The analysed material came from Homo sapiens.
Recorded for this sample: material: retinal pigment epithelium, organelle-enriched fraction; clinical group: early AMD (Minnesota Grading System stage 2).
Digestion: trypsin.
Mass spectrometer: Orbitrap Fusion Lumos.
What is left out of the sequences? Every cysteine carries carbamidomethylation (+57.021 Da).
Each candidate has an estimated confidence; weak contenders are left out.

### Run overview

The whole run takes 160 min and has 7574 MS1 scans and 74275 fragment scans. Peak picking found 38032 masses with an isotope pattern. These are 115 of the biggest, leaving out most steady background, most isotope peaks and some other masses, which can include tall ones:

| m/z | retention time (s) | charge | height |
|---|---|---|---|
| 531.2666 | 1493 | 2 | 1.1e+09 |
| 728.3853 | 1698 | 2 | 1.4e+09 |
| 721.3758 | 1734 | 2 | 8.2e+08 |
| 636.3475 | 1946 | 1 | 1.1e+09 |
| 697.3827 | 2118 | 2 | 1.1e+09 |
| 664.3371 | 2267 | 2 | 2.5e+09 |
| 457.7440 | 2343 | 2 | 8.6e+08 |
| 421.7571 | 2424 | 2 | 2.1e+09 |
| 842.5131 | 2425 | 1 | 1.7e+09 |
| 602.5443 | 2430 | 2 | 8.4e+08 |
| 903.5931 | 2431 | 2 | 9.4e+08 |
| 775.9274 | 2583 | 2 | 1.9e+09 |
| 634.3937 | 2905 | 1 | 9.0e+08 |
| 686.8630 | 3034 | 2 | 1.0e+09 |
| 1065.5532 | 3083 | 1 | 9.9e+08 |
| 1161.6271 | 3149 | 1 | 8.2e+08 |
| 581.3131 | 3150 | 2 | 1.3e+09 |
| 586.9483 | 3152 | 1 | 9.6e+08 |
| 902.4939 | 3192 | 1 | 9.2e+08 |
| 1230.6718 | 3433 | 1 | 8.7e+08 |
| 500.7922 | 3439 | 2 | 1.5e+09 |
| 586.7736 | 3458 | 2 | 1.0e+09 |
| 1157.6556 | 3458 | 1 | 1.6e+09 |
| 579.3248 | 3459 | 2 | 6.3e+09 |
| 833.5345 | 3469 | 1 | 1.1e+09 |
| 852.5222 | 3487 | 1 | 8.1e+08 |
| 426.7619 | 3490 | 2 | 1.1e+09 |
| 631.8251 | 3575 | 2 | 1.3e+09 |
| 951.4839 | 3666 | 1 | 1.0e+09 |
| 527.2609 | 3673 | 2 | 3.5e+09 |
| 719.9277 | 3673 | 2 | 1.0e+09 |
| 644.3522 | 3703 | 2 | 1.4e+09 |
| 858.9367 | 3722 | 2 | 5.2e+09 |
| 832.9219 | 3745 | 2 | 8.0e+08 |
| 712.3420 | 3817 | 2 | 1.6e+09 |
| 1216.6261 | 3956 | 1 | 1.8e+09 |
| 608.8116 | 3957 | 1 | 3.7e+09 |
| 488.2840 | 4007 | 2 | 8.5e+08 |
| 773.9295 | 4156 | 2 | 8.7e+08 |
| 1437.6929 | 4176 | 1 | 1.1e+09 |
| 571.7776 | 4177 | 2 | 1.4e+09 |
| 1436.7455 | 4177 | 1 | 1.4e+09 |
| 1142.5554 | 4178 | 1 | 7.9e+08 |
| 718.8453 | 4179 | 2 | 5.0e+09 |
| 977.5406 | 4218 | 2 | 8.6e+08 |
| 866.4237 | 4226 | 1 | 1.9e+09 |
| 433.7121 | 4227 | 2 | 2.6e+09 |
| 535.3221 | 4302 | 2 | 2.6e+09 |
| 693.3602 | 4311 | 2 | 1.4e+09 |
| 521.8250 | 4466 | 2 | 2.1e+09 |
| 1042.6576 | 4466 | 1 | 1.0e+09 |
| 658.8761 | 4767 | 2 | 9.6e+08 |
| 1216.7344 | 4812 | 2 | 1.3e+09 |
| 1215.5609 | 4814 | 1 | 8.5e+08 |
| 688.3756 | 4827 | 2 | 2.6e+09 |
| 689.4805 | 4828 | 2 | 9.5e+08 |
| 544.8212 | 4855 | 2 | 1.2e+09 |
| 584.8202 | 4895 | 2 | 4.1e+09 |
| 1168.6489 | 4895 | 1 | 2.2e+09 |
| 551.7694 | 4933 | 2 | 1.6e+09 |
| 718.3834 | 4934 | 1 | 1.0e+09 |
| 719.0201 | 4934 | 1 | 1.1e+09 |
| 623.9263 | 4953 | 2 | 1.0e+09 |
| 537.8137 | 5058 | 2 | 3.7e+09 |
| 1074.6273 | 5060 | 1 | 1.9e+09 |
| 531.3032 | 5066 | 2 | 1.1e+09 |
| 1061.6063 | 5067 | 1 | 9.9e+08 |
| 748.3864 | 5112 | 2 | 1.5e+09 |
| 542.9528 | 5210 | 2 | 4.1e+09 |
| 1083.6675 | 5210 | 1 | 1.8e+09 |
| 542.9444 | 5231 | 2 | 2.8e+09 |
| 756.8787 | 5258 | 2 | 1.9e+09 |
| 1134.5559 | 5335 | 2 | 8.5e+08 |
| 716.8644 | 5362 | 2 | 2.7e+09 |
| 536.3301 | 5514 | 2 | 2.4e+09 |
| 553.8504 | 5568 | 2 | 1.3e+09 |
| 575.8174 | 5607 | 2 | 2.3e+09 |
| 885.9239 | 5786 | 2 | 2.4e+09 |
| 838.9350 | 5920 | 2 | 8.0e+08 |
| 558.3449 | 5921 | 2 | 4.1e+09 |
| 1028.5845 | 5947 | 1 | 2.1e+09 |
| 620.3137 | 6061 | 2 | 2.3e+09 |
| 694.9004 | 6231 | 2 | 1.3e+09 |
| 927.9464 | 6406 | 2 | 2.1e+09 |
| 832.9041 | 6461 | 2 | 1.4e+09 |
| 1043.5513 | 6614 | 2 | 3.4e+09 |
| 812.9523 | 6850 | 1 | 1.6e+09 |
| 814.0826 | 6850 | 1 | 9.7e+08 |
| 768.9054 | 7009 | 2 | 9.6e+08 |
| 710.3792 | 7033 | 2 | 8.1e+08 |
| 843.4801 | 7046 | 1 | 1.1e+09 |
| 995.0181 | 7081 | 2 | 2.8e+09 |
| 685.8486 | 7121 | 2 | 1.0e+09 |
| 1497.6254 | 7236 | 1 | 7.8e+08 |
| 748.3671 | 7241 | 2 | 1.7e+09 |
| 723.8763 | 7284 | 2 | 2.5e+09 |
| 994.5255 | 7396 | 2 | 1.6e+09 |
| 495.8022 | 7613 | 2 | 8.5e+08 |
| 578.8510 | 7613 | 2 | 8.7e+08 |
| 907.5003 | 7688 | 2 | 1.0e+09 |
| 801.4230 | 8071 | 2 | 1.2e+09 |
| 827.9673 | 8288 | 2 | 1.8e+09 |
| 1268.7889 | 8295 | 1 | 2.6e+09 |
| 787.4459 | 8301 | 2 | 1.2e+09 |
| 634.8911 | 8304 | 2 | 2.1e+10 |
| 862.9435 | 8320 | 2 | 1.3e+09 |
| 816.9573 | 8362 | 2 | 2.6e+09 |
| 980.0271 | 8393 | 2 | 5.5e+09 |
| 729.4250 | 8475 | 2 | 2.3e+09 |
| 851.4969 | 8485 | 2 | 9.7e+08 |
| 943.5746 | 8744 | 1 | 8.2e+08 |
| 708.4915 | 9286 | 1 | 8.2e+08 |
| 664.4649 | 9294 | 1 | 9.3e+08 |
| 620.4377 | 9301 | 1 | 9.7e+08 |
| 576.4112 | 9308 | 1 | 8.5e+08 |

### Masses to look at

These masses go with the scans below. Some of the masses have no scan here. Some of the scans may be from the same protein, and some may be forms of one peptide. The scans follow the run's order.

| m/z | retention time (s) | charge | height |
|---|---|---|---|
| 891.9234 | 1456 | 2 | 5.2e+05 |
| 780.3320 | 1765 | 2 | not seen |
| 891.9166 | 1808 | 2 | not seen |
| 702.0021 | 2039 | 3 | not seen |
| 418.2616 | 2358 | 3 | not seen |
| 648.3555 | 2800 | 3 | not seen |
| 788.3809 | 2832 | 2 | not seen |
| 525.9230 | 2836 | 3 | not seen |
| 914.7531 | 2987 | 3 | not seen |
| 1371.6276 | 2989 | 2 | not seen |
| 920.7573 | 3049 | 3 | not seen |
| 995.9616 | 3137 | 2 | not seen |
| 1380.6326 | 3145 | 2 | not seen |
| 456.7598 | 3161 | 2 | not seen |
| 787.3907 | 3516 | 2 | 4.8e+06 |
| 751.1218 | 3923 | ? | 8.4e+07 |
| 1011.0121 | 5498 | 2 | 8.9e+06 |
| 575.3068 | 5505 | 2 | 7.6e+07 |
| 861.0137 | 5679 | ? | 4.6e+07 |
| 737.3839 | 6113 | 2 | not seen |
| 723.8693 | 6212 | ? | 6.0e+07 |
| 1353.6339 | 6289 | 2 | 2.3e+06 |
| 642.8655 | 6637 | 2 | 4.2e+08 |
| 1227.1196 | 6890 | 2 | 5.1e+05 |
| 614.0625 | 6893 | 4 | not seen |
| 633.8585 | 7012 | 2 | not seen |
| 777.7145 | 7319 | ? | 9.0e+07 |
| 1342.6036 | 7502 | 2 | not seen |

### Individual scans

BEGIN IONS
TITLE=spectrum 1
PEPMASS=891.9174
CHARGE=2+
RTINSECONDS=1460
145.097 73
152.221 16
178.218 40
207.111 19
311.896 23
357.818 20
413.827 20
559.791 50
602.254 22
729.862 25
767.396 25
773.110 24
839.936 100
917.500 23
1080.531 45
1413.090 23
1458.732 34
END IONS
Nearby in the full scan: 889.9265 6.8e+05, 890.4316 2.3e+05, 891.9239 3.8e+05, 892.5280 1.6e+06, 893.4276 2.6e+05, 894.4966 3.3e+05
Peak assignments: -
Proposed sequence: no peptide assigned

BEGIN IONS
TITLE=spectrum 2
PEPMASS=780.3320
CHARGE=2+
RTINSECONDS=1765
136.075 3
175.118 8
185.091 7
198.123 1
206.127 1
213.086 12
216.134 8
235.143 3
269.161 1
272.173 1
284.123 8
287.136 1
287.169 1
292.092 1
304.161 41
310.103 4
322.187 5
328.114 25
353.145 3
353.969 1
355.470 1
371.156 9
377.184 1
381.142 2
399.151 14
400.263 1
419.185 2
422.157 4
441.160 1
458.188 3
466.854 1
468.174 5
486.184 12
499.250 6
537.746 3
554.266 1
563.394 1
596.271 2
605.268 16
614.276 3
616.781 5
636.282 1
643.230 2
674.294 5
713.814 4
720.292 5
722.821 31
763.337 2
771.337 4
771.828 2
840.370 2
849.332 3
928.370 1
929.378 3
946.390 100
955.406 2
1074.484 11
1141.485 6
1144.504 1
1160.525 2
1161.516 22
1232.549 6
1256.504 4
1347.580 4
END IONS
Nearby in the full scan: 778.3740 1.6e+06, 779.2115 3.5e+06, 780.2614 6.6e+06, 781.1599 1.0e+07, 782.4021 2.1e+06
Peak assignments:
946.390  y7+
304.161  y2+
722.821  y12++
328.114  b3+
1161.516  y9+
605.268  y4+
399.151  b4+
486.184  b5+
213.086  b2+
1074.484  y8+
371.156  a4+
216.134  int. SK
175.118  y1+
284.123  int. PDA
185.091  a2+
1232.549  y10+
1141.485  b10+
499.250  int. PDASK
616.781  y10++
720.292  y5+
674.294  y11++
468.174  b5-H2O+
713.814  y12-H2O++
310.103  b3-H2O+
1347.580  y11+
1256.504  b11+
458.188  a5+
614.276  b6+
849.332  y6+
537.746  y8++
419.185  y3+
840.370  b8+
771.828  prec-NH3++
596.271  b6-H2O+
955.406  b9+
381.142  b4-H2O+
269.161  int. ASK-H2O
287.169  int. ASK
287.136  y2-NH3+
928.370  y7-H2O+
198.123  int. SK-H2O
Proposed sequence: DPDASKPEDWDER - 99%
From: Calreticulin (CALR, P27797)

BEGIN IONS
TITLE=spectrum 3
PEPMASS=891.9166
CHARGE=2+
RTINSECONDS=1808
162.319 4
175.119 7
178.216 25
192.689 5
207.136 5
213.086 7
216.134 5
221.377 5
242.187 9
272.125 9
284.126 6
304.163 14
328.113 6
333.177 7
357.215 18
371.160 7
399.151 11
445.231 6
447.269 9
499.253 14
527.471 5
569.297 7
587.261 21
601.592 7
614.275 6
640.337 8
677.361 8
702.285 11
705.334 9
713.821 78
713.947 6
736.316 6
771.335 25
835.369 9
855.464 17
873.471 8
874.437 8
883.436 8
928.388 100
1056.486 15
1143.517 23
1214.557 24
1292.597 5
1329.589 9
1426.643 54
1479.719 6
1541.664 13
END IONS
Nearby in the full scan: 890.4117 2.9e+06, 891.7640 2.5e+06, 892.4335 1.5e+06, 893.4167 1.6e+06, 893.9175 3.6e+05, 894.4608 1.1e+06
Peak assignments:
928.388  y7+
713.821  y12++
1426.643  y12+
771.335  y13++
1214.557  y10+
1143.517  y9+
587.261  y4+
357.215  b3+
855.464  b8+
1056.486  y8+
304.163  y2+
499.253  int. PDASK
1541.664  y13+
702.285  y5+
1329.589  y11+
242.187  b2+
640.337  b6+
371.160  int. PDAS
569.297  b5+
175.119  y1+
284.126  int. PDA
216.134  int. SK
Proposed sequence: IKDPDASKPEDWD[-18.0106]ER - 85%; else something unlisted - 15%
From: Calreticulin (CALR, P27797)

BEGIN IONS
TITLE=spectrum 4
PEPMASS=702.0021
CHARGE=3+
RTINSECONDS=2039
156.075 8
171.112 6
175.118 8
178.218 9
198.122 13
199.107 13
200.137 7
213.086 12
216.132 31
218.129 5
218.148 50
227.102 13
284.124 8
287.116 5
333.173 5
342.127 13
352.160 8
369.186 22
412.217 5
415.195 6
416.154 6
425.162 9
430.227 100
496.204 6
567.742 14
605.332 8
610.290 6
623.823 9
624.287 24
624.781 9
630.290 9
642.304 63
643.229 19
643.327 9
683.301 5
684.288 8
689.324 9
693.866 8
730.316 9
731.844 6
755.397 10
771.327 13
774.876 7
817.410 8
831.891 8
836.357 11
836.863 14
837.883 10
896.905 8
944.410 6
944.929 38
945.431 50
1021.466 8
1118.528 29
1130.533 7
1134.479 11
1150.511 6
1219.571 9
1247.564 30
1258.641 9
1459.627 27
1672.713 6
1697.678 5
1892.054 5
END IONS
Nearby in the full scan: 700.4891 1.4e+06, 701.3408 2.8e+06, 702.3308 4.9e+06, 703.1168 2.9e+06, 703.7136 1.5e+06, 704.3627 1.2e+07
Peak assignments:
430.227  y4+
642.304  y6+
218.148  y2+
945.431  y16++ isotope
944.929  y16++
216.132  b2+
1118.528  y10+
624.287  y6-H2O+
369.186  y7-H2O++
643.229  int. PEDWD
342.127  int. PED
227.102  int. PE
771.327  int. PEDWDK
198.122  b2-H2O+
199.107  b2-NH3+
213.086  int. PD
755.397  y7+
837.883  b14++
630.290  y16+++
425.162  int. PDPD
623.823  y11++
689.324  int. PEHIPD
284.124  int. PDA
831.891  y14++
200.137  y2-H2O+
731.844  b12++
333.173  y3+
412.217  y4-H2O+
Proposed sequence: SKPEDWDKPEHIPDPDAK - 99%
From: Calreticulin (CALR, P27797)

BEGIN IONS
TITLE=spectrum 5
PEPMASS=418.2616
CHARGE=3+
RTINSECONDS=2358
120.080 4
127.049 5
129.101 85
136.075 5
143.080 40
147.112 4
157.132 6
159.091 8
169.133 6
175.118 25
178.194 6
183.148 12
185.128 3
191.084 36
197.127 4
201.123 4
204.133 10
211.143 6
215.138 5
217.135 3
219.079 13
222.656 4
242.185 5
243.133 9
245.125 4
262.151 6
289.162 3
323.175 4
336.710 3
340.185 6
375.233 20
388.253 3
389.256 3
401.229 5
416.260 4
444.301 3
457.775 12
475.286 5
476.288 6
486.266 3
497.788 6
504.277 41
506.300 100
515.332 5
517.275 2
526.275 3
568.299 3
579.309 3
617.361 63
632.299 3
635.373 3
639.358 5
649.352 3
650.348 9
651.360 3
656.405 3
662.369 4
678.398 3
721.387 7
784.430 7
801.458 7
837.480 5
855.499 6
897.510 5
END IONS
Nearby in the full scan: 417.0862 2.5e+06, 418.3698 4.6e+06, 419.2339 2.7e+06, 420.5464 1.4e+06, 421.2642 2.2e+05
Peak assignments:
506.300  y8++
175.118  y1+
457.775  y7++
784.430  y6-NH3+
801.458  y6+
340.185  int. PLE
497.788  y8-NH3++
897.510  y7-NH3+
401.229  y6++
242.185  b2+
222.656  y3++
336.710  y5++
568.299  int. PLEVE
444.301  y3+
Proposed sequence: LKPLEVELRR - 99%
From: Transmembrane emp24 domain-containing protein 10 (TMED10, P49755)

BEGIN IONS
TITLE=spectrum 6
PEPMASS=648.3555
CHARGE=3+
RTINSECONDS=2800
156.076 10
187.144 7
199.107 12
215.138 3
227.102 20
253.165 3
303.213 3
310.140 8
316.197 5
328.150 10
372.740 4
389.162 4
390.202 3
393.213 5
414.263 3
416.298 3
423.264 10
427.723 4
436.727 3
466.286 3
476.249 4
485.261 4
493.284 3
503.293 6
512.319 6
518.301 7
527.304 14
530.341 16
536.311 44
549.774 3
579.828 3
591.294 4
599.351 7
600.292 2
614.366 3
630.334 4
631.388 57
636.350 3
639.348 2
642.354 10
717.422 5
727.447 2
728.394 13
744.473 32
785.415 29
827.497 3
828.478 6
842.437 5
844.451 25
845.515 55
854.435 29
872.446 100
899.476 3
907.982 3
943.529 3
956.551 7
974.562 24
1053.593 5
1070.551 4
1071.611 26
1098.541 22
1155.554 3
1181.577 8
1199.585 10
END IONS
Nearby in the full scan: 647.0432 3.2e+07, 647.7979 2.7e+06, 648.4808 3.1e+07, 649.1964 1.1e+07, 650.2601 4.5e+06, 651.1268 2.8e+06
Peak assignments:
872.446  b8+
631.388  y5+
845.515  y7+
536.311  y9++
744.473  y6+
785.415  b7+
854.435  b8-H2O+
1071.611  y9+
844.451  a8+
974.562  y8+
1098.541  b10+
227.102  int. PE
530.341  y4+
527.304  y9-H2O++
728.394  b6+
199.107  int. PE-CO
642.354  prec-H2O+++
423.264  y7++
328.150  int. PET
1199.585  b11+
310.140  int. PET-H2O
1181.577  b11-H2O+
599.351  b5+
956.551  y8-H2O+
187.144  int. TL-CO
512.319  b4+
393.213  b7++
316.197  y5++
372.740  y6++
427.723  b8-H2O++
476.249  b9-H2O++
591.294  b11-H2O++
1070.551  a10+
416.298  y3+
436.727  b8++
253.165  b2-NH3+
303.213  y2+
215.138  int. TL
579.828  y10++
614.366  y5-NH3+
549.774  b10++
414.263  y7-H2O++
727.447  y6-NH3+
Proposed sequence: LRLESEGSPETLTNLRK - 98%
From: Very-long-chain (3R)-3-hydroxyacyl-CoA dehydratase 3 (HACD3, Q9P035)

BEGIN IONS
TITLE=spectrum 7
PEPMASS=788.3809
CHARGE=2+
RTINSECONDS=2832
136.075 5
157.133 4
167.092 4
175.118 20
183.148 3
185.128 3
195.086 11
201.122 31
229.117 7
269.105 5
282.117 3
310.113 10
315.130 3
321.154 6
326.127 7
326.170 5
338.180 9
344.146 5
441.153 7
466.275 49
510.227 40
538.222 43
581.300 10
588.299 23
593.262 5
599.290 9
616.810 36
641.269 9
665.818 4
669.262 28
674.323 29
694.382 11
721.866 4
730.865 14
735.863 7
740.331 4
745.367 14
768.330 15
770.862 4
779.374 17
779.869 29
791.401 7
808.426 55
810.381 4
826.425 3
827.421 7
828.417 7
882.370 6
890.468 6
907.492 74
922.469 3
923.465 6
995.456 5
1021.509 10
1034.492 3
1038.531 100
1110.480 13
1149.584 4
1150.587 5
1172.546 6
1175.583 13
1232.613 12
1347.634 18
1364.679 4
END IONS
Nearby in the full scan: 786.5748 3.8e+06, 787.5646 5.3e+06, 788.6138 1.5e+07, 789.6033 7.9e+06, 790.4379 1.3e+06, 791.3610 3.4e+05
Peak assignments:
1038.531  y8+
907.492  y7+
808.426  y6+
466.275  y3+
538.222  b5+
510.227  a5+
616.810  y10++
201.122  a2+
779.869  prec-NH3++
674.323  y11++
669.262  b6+
588.299  y9++
175.118  y1+
1347.634  y11+
779.374  prec-H2O++
768.330  b7+
730.865  y12++
1110.480  b10+
1175.583  y9+
1232.613  y10+
694.382  y5+
195.086  int. GH
1021.509  y8-NH3+
310.113  int. DGH
581.300  y4+
641.269  a6+
338.180  y2+
441.153  int. DGHM
229.117  b2+
326.127  b6-H2O++
791.401  y6-NH3+
882.370  b8+
321.154  y2-NH3+
890.468  y7-NH3+
269.105  int. HM
136.075  imm(Y)
344.146  b3+
995.456  b9+
721.866  y12-H2O++
740.331  a7+
167.092  int. GH-CO
Proposed sequence: DIDGHMVNLDKYR - 99%
From: Phospholipid hydroperoxide glutathione peroxidase GPX4 (GPX4, P36969)

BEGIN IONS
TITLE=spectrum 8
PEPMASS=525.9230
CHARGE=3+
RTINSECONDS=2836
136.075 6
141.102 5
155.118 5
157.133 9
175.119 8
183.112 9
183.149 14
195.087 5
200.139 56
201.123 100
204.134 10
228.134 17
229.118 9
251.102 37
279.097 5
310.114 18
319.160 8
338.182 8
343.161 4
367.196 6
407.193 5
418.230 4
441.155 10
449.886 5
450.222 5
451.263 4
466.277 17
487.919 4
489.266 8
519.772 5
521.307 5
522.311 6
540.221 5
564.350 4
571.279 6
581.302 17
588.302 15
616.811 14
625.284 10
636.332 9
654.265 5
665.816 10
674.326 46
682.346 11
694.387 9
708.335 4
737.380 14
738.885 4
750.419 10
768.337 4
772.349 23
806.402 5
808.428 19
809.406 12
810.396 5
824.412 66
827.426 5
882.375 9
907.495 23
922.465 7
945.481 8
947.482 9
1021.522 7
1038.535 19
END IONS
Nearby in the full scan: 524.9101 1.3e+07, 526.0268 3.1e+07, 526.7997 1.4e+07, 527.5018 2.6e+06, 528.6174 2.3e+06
The same neutral mass as scan 7, in a different charge state and at about the same time. Recurring here: that scan's y4+, y5+, y6+, y7+, y8+, y9++, y10++ and y11++.
Peak assignments:
201.123  a2+
200.139  int. NL-CO
674.326  y11++
907.495  y7+
1038.535  y8+
808.428  y6+
310.114  int. DGH
228.134  int. NL
466.277  y3+
581.302  y4+
588.302  y9++
616.811  y10++
441.155  int. DGHM
665.816  y11-NH3++
882.375  b8+
694.387  y5+
229.118  b2+
175.119  y1+
338.182  y2+
136.075  imm(Y)
450.222  y11+++ isotope
195.087  int. GH
449.886  y11+++
407.193  int. DKY
519.772  y8++
768.337  b7+
343.161  int. NLD
Proposed sequence: DIDGHMVNLDKYR - 99%
From: Phospholipid hydroperoxide glutathione peroxidase GPX4 (GPX4, P36969)

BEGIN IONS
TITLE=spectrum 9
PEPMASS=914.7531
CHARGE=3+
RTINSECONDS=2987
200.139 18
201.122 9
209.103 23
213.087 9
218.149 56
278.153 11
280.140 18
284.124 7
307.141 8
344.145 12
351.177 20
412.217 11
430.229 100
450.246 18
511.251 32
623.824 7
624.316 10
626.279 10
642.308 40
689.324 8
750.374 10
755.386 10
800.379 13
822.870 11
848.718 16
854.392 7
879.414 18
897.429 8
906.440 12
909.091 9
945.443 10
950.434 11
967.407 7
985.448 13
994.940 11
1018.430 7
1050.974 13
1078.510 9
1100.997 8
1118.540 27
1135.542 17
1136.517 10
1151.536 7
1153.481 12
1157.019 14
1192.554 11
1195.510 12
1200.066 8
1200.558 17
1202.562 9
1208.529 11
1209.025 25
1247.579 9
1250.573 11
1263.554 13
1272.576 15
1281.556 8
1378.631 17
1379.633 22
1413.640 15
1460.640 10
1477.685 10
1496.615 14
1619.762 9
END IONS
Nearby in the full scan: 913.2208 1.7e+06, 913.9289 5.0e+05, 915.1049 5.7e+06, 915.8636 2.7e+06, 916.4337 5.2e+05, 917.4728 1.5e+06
Peak assignments:
430.229  y4+
218.149  y2+
642.308  y6+
511.251  y9++
1118.540  y10+
200.139  y2-H2O+
1200.558  y21++ isotope
1496.615  b13+
1157.019  b20++
1050.974  b18++
800.379  y21+++
1195.510  b11+
344.145  b3+
412.217  y4-H2O+
755.386  y7+
909.091  prec-NH3+++
201.122  a2+
213.087  int. DP
689.324  int. PEHIPD
1100.997  y19++
1200.066  y21++
1151.536  y20++
623.824  y11++
854.392  b8-H2O+
284.124  int. PDA
Proposed sequence: IDDPTDSKPED[-18.0106]WDKPEHIPDPDAK - 40%; else IDDPTD[-18.0106]SKPEDWDKPEHIPDPDAK - 25%; else IDDPTDS[-18.0106]KPEDWDKPEHIPDPDAK - 5%; else something unlisted - 30%
From: Calreticulin (CALR, P27797), if the peptide is right

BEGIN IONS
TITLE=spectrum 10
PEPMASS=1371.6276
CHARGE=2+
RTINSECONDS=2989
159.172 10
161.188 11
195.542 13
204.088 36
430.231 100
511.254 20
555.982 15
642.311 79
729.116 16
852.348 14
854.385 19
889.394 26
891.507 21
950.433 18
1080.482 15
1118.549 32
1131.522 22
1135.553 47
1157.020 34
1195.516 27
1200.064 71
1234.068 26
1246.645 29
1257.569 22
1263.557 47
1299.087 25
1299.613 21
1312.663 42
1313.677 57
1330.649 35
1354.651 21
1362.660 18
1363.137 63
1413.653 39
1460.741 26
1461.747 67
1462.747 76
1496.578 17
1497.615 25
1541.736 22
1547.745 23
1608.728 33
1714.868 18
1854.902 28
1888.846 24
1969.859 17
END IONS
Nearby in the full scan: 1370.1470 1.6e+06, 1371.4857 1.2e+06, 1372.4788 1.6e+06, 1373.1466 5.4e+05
Peak assignments:
430.231  y4+
642.311  y6+
1200.064  y21++
1363.137  prec-NH3++
1157.020  b20++
1118.549  y10+
1246.645  y11+
1195.516  b11+
1888.846  y16+
1547.745  y13+
1257.569  y22++
511.254  int. PTD[-18.0106]SK
854.385  b8+
1969.859  b17-H2O+
1080.482  b10+
Proposed sequence: IDDPTD[-18.0106]SKPEDWDKPEHIPDPDAK - 20%; else IDDPT[-18.0106]DSKPEDWDKPEHIPDPDAK - 10%; else IDDPTDS[-18.0106]KPEDWDKPEHIPDPDAK - 5%; else something unlisted - 65%
From: Calreticulin (CALR, P27797), if the peptide is right

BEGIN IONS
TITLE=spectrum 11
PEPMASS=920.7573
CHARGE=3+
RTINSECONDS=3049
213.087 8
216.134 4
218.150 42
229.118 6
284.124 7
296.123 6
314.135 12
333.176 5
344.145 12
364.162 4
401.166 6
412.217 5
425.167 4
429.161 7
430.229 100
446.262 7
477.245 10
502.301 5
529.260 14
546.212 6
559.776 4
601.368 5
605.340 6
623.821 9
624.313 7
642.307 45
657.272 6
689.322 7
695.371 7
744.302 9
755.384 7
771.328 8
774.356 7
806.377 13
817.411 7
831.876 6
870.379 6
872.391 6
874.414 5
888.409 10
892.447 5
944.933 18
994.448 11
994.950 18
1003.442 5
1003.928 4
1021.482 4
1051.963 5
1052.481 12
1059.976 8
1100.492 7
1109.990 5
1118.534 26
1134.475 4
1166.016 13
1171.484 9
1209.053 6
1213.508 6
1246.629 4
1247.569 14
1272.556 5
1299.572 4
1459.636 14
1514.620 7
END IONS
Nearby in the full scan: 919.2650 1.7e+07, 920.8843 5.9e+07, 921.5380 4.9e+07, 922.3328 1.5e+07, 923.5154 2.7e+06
Against scan 4, the neutral mass is about 656.27 Da heavier. Recurring here: that scan's y3+, y4+, y6+, y7+, y10+, y11++, y14++ and y16++. Shifted by that mass, divided by the ion's charge: that scan's b2+ to 872.391 (b8+ here), b12++ to 1059.976 (b18++ here), b14++ to 1166.016 (b20++ here).
Peak assignments:
430.229  y4+
642.307  y6+
218.150  y2+
1118.534  y10+
944.933  y16++
994.950  b17-H2O++ isotope
529.260  int. PTDSK
806.377  y21+++
1166.016  b20++
314.135  int. DPT
344.145  b3+
1052.481  y18++
994.448  b17-H2O++
477.245  int. PEHI
744.302  b7+
623.821  y11++
771.328  int. PEDWDK
213.087  int. DP
1059.976  b18++
1514.620  b13+
284.124  int. PDA
429.161  int. DDPT
689.322  int. PEHIPD
755.384  y7+
872.391  b8+
1209.053  y21++
229.118  b2+
1213.508  b11+
401.166  int. PTDS
657.272  b6+
870.379  b15++
296.123  int. DPT-H2O
831.876  y14++
1109.990  y19++
333.176  y3+
1003.442  b17++
412.217  y4-H2O+
892.447  y8+
364.162  int. PEH
559.776  y10++
1246.629  y11+
1021.482  y9+
425.167  int. PDPD
216.134  int. SK
Proposed sequence: IDDPTDSKPEDWDKPEHIPDPDAK - 99%
From: Calreticulin (CALR, P27797)

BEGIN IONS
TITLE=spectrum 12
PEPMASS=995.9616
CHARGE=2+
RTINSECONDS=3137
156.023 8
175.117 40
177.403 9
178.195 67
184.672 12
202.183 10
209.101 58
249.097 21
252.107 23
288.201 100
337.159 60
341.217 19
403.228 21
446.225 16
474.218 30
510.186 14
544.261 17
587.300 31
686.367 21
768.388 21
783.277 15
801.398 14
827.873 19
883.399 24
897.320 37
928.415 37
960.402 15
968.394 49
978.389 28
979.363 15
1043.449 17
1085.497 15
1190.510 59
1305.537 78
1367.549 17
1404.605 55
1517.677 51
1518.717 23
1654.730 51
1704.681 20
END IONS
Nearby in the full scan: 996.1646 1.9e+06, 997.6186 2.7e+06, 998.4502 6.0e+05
Peak assignments:
288.201  y2+
1305.537  y10+
337.159  b3+
1190.510  y9+
209.101  b2+
1404.605  y11+
1517.677  y12+
1654.730  y13+
175.117  y1+
928.415  y7+
587.300  b5+
474.218  b4+
883.399  y14-NH3++
686.367  b6+
768.388  y6+
403.228  y3+
827.873  y13++
1043.449  y8+
801.398  b7+
Proposed sequence: AHQHLVDFDCHLDDIR - 99%
From: ER membrane protein complex subunit 9 (EMC9, Q9Y3B6)

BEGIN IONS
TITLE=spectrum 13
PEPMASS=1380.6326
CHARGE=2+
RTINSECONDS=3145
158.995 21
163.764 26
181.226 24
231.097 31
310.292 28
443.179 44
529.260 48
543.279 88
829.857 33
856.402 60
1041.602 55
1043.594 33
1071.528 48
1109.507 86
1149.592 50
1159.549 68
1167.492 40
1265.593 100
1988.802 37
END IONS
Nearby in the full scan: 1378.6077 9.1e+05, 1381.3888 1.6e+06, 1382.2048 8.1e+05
Peak assignments:
1265.593  b22++
543.279  b5+
1109.507  y19++
1159.549  b20++
856.402  b8+
529.260  int. PTDSK
1071.528  b10+
443.179  y4+
231.097  y2+
Proposed sequence: AKIDDPTDSKPEDWDKPEHIPDPD - 60%; else something unlisted - 40%
From: Calreticulin (CALR, P27797), if the peptide is right

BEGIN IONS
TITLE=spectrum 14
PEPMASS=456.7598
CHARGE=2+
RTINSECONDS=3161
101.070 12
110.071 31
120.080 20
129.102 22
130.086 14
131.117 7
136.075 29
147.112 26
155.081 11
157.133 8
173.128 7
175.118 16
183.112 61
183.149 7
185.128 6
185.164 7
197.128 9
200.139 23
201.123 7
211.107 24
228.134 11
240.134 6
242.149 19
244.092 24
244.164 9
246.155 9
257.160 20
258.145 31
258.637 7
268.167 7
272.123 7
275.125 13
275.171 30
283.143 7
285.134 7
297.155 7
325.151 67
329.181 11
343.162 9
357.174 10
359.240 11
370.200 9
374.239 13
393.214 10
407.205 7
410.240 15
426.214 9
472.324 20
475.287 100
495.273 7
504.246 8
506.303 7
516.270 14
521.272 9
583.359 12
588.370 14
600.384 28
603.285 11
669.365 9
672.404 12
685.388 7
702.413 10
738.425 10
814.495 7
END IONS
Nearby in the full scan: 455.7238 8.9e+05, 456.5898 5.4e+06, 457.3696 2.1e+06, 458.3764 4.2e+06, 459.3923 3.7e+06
Peak assignments:
475.287  y4+
325.151  b3+
183.112  a2+
258.145  y2-NH3+
275.171  y2+
147.112  y1+
211.107  b2+
200.139  int. NI-CO
129.102  y1-H2O+
257.160  y2-H2O+
130.086  y1-NH3+
588.370  y5+
374.239  y3+
101.070  imm(Q)
329.181  int. NIT
228.134  int. NI
702.413  y6+
521.272  b5-H2O+
201.123  int. TV
685.388  y6-NH3+
297.155  a3+
173.128  int. TV-CO
Proposed sequence: [-17.0265]-QVNITVQK - 99%
From: Very-long-chain (3R)-3-hydroxyacyl-CoA dehydratase 3 (HACD3, Q9P035)

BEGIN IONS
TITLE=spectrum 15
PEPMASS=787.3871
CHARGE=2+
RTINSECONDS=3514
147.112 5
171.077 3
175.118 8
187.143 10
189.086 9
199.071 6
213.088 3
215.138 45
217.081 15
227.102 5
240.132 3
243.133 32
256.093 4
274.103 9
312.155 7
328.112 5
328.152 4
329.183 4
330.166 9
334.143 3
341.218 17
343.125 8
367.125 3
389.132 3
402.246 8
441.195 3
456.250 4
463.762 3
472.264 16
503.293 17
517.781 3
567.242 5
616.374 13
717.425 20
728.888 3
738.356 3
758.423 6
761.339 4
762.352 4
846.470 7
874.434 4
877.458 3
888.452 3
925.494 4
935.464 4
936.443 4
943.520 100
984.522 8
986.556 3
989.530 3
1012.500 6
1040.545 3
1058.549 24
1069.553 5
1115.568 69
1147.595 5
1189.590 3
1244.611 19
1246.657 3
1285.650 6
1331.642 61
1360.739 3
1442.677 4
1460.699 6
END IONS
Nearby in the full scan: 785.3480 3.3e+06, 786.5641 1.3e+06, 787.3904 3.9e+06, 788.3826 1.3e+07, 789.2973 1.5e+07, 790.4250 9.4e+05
Peak assignments:
943.520  y8+
1115.568  y10+
1331.642  y12+
215.138  a2+
243.133  b2+
1058.549  y9+
717.425  y6+
1244.611  y11+
503.293  y4+
472.264  y8++
217.081  int. ES
616.374  y5+
330.166  b3+
189.086  int. ES-CO
274.103  int. SEG
402.246  y3+
175.118  y1+
846.470  y7+
312.155  b3-H2O+
199.071  int. ES-H2O
227.102  int. PE
1442.677  y13-H2O+
328.152  int. PET
329.183  int. LTN
256.093  int. SEG-H2O
213.088  int. S[+27.9949]P
1040.545  y9-H2O+
441.195  b4-H2O+
389.132  int. SEGS[+27.9949]
Proposed sequence: LESEGS[+27.9949]PETLTNLR - 90%
From: Very-long-chain (3R)-3-hydroxyacyl-CoA dehydratase 3 (HACD3, Q9P035)

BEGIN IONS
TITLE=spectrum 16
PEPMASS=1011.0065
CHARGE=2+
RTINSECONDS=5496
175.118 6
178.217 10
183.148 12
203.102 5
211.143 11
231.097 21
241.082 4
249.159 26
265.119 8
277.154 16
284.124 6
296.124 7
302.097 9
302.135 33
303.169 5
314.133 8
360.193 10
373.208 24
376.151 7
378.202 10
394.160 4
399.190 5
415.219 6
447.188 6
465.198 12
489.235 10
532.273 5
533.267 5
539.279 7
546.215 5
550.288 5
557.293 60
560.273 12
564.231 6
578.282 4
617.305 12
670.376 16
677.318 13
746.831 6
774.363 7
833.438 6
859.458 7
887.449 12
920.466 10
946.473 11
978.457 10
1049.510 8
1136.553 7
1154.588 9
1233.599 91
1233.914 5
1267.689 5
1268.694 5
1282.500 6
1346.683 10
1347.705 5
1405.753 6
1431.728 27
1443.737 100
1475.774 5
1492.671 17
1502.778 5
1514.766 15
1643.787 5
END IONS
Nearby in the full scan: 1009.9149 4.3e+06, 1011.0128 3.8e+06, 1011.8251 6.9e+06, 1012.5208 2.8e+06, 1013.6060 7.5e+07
Peak assignments:
1443.737  y13+
1233.599  y11+
557.293  y5+
302.135  int. TEA
249.159  a2+
373.208  y3+
231.097  int. TE
670.376  y6+
277.154  b2+
1514.766  y14+
677.318  int. PSESYL
183.148  int. PL-CO
560.273  b5-H2O+
465.198  int. YTEA
617.305  y11++
211.143  int. PL
360.193  b3-H2O+
920.466  y8+
489.235  b4-H2O+
1346.683  y12+
378.202  b3+
314.133  int. PSE
265.119  int. YT
1049.510  y9+
376.151  int. YTE-H2O
296.124  int. PSE-H2O
539.279  y5-H2O+
1136.553  y10+
833.438  y7+
284.124  int. TEA-H2O
564.231  int. PSESY
550.288  a5+
399.190  int. TEAP
203.102  int. TE-CO
394.160  int. YTE
578.282  b5+
Proposed sequence: LYTEAPLPSESYLPSPEK - 99%
From: Inactive phospholipase C-like protein 1 (PLCL1, Q15111)

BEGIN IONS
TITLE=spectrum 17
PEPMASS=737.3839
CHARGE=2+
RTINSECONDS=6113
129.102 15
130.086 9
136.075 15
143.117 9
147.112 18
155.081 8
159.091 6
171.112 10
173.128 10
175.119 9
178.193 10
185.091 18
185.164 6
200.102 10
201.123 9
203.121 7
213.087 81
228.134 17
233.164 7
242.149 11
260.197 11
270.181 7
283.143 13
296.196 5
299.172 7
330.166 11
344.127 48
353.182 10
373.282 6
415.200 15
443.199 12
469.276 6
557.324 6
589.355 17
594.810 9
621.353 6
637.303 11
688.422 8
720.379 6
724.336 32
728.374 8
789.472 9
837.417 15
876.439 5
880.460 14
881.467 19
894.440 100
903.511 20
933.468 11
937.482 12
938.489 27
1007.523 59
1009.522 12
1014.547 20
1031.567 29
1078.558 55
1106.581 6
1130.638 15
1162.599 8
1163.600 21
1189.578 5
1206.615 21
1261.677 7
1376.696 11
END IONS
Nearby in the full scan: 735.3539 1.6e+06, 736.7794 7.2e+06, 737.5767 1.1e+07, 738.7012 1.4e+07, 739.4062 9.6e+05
Peak assignments:
213.087  b2+
344.127  b3+
1031.567  y9+
903.511  y8+
1014.547  y9-NH3+
147.112  y1+
185.091  a2+
589.355  y5+
129.102  y1-H2O+
415.200  a4+
1130.638  y10+
443.199  b4+
260.197  y2+
1376.696  y12+
330.166  int. SEL
789.472  y7+
130.086  y1-NH3+
728.374  prec-H2O++
688.422  y6+
1261.677  y11+
373.282  y3+
Proposed sequence: PDMVQNTVSELIK - 99%
From: 2,4-dienoyl-CoA reductase [(3E)-enoyl-CoA-producing], mitochondrial (DECR1, Q16698)

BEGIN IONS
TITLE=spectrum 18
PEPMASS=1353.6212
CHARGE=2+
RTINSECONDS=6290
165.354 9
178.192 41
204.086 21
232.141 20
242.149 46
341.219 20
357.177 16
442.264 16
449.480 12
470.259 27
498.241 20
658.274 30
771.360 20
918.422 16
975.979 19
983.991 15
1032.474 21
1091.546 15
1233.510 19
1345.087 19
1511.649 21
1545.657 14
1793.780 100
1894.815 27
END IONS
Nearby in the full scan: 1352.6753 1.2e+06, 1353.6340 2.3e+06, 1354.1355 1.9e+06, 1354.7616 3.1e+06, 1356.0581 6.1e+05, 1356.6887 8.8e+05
Peak assignments:
1793.780  y15+
242.149  b3+
658.274  y5+
1894.815  y16+
470.259  b5+
1511.649  y12+
1032.474  y8+
771.360  y6+
341.219  b4+
498.241  y4+
232.141  y2+
1345.087  prec-NH3++
442.264  a5+
918.422  y7+
357.177  int. EVQ
Proposed sequence: GIAVEVQDTPNACATFNFLCHEGR - 99%
From: NADH dehydrogenase [ubiquinone] 1 alpha subcomplex assembly factor 3 (NDUFAF3, Q9BU61)

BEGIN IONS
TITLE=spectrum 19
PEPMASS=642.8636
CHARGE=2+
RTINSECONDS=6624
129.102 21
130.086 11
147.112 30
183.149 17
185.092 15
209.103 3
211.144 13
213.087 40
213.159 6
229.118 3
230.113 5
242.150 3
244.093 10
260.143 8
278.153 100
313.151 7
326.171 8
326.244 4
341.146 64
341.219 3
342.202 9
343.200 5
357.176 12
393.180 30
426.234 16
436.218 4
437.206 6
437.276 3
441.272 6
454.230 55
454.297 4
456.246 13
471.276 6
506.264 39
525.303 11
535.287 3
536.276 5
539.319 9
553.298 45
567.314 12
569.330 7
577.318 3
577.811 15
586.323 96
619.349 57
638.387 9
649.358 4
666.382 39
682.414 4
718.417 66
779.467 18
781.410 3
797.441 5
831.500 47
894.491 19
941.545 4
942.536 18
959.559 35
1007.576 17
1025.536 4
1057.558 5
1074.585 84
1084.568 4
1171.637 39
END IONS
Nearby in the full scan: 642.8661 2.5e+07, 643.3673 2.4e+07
Peak assignments:
278.153  y2+
586.323  y10++
1074.585  y9+
718.417  y6+
341.146  int. PDQ
619.349  y5+
454.230  b4+
831.500  y7+
553.298  int. PDQLV
213.087  int. PD
666.382  b6+
506.264  y4+
1171.637  y10+
959.559  y8+
147.112  y1+
393.180  y3+
129.102  y1-H2O+
779.467  b7+
942.536  y8-NH3+
183.149  a2+
1007.576  b9+
426.234  a4+
185.092  int. PD-CO
577.811  y10-NH3++
456.246  int. DQLV
211.144  b2+
357.176  int. DQL
567.314  b5+
130.086  y1-NH3+
244.093  int. DQ
342.202  int. ILD
638.387  a6+
539.319  a5+
260.143  y2-H2O+
326.171  b3+
471.276  y8-H2O++
213.159  int. LV
437.206  b4-NH3+
441.272  int. VILD
1057.558  y9-NH3+
436.218  b4-H2O+
649.358  b6-NH3+
941.545  y8-H2O+
326.244  int. LVI
341.219  int. QLV
229.118  int. LD
242.150  int. QL
577.318  y10-H2O++
Proposed sequence: IPDQLVILDMK - 99%
From: Transmembrane emp24 domain-containing protein 10 (TMED10, P49755)

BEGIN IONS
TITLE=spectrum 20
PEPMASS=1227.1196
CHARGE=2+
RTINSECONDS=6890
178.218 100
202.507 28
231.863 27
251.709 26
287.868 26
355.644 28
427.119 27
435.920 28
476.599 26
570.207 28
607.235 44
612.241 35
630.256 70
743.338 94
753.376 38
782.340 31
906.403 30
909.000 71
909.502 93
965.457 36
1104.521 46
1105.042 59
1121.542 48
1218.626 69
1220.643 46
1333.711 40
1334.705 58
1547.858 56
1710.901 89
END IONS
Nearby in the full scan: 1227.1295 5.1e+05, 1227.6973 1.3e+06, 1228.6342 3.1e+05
Peak assignments:
743.338  b6+
1710.901  y14+
630.256  b5+
1218.626  prec-NH3++
1334.705  y11+ isotope
1547.858  y13+
1121.542  y9+
1220.643  y10+
1104.521  b18++
1333.711  y11+
753.376  y6+
965.457  y8+
612.241  b5-H2O+
906.403  b7+
Proposed sequence: DEFTHLYTLIVRPDNTYEVK - 90%
From: Calreticulin (CALR, P27797)

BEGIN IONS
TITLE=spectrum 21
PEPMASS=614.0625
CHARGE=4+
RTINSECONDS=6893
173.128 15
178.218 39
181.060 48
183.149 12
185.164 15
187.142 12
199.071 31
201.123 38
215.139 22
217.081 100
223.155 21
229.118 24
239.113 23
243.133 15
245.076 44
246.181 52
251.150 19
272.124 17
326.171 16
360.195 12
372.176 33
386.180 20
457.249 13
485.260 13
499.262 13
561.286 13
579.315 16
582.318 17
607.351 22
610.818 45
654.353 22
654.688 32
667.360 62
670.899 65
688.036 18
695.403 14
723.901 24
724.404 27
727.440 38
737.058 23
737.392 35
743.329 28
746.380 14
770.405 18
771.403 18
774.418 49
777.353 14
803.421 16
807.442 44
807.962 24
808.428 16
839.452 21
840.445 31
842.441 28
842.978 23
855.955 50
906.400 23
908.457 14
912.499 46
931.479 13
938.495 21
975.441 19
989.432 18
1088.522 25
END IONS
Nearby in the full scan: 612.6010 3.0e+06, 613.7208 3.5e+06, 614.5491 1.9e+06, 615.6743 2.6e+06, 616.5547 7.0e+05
Peak assignments:
217.081  a2+
667.360  y11++
246.181  y2+
855.955  y14++
774.418  y13++
912.499  y15++
610.818  y10++
245.076  b2+
737.392  y18+++ isotope
372.176  b6++
654.688  y16+++ isotope
743.329  b6+
724.404  y12++ isotope
723.901  y12++
906.400  b7+
737.058  y18+++
654.353  y16+++
386.180  int. FTH
688.036  y17+++
989.432  b8-H2O+
499.262  int. FTHL
561.286  y9++
Proposed sequence: DEFTHLYTLIVRPDNTYEVK - 99%
From: Calreticulin (CALR, P27797)

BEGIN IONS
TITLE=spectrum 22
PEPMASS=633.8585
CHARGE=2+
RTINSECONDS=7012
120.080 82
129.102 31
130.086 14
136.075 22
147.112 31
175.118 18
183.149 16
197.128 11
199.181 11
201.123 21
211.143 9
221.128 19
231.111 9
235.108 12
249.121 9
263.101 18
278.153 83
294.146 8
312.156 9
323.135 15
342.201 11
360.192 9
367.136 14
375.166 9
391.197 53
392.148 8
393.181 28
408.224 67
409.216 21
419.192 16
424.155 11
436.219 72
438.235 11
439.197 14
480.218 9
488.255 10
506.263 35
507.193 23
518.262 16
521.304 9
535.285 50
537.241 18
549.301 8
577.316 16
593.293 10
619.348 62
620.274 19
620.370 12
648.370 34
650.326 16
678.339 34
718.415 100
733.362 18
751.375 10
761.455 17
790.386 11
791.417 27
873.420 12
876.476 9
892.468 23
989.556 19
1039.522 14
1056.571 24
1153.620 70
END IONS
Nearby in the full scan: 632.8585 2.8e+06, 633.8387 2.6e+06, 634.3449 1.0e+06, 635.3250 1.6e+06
Against scan 19, this peptide measures about 18.01 Da lighter. Recurring here: that scan's b2+, y1+, y2+, y3+, y4+, y5+ and y6+. Shifted by that mass: that scan's b4+ to 436.219, b5+ to 549.301, b6+ to 648.370, b7+ to 761.455, b9+ to 989.556.
Peak assignments:
718.415  y6+
278.153  y2+
436.219  b4+
1153.620  y10+
408.224  a4+
619.348  y5+
535.285  int. PD[-18.0106]QLV
506.263  y4+
648.370  b6+
147.112  y1+
129.102  y1-H2O+
393.181  y3+
1056.571  y9+
989.556  b9+
761.455  b7+
419.192  b4-NH3+
577.316  y10++
183.149  a2+
323.135  int. PD[-18.0106]Q
130.086  y1-NH3+
438.235  int. D[-18.0106]QLV
342.201  int. ILD
488.255  y4-H2O+
211.143  b2+
375.166  y3-H2O+
521.304  a5+
549.301  b5+
Proposed sequence: IPD[-18.0106]QLVILDMK - 90%
From: Transmembrane emp24 domain-containing protein 10 (TMED10, P49755)

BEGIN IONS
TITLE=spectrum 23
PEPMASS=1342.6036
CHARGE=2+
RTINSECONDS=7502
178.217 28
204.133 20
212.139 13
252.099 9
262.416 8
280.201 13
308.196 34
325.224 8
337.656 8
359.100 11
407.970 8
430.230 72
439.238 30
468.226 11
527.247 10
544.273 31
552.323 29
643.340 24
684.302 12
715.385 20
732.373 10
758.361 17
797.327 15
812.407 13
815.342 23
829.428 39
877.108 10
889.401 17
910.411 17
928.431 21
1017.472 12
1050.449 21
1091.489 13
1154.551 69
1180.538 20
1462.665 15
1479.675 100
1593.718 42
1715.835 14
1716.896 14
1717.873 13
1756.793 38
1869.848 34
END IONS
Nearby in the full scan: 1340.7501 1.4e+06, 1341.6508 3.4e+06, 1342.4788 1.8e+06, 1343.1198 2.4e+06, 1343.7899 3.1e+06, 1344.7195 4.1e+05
Peak assignments:
1479.675  y13+
430.230  y4+
1154.551  y20++
1593.718  y14+
1756.793  y15+
1869.848  y16+
308.196  int. PPL
544.273  y5+
439.238  int. PPLM
552.323  int. PPLML
643.340  y6+
815.342  b7+
928.431  b8+
715.385  int. PPLMLY
204.133  y2+
1180.538  y10+
889.401  y8+
910.411  b8-H2O+
758.361  y7+
797.327  b7-H2O+
1462.665  y13-NH3+
1091.489  b9+
684.302  b6+
1017.472  y9+
359.100  b3-H2O+
468.226  int. CPPL
527.247  y5-NH3+
732.373  int. PLMLYN
Proposed sequence: DTCPPLMLYNPTTYQMDVNPEGK - 99%
From: Epidermal growth factor receptor (EGFR, P00533)

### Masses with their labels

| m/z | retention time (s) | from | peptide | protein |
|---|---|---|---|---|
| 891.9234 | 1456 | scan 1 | unknown | - |
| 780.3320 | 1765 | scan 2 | DPDASKPEDWDER | CALR |
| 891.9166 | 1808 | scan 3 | IKDPDASKPEDWD[-18.0106]ER | CALR |
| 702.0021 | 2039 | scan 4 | SKPEDWDKPEHIPDPDAK | CALR |
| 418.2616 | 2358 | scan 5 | LKPLEVELRR | TMED10 |
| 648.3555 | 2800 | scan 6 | LRLESEGSPETLTNLRK | HACD3 |
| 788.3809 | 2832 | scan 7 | DIDGHMVNLDKYR | GPX4 |
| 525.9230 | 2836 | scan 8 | DIDGHMVNLDKYR | GPX4 |
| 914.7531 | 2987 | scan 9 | IDDPTDSKPED[-18.0106]WDKPEHIPDPDAK (only a guess) | CALR, if the peptide is right |
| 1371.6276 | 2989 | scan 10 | IDDPTD[-18.0106]SKPEDWDKPEHIPDPDAK (only a guess) | CALR, if the peptide is right |
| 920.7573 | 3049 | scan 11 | IDDPTDSKPEDWDKPEHIPDPDAK | CALR |
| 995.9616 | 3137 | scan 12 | AHQHLVDFDCHLDDIR | EMC9 |
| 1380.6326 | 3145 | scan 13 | AKIDDPTDSKPEDWDKPEHIPDPD (uncertain) | CALR, if the peptide is right |
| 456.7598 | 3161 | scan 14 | [-17.0265]-QVNITVQK | HACD3 |
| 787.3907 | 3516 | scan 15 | LESEGS[+27.9949]PETLTNLR | HACD3 |
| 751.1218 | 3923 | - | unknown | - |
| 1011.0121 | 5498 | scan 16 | LYTEAPLPSESYLPSPEK | PLCL1 |
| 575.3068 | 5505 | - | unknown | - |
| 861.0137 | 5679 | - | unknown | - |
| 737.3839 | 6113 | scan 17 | PDMVQNTVSELIK | DECR1 |
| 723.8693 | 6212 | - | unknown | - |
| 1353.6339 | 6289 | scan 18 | GIAVEVQDTPNACATFNFLCHEGR | NDUFAF3 |
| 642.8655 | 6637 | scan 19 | IPDQLVILDMK | TMED10 |
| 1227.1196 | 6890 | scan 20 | DEFTHLYTLIVRPDNTYEVK | CALR |
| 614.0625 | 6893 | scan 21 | DEFTHLYTLIVRPDNTYEVK | CALR |
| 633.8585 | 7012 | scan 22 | IPD[-18.0106]QLVILDMK | TMED10 |
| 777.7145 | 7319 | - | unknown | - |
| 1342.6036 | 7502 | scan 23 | DTCPPLMLYNPTTYQMDVNPEGK | EGFR |

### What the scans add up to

- Scans 2, 3, 4, 11, 20 and 21: 5 peptides of Calreticulin (CALR, P27797). These scans cover residues 166-185, 208-222 and 225-248 of its 417 residues. Scans 9, 10 and 13 may belong here too.
- Scans 5, 19 and 22: 2 peptides of Transmembrane emp24 domain-containing protein 10 (TMED10, P49755). These scans cover residues 117-127 and 144-153 of its 219 residues.
- Scans 6, 14 and 15: 3 peptides of Very-long-chain (3R)-3-hydroxyacyl-CoA dehydratase 3 (HACD3, Q9P035). These scans cover residues 77-84 and 131-147 of its 362 residues.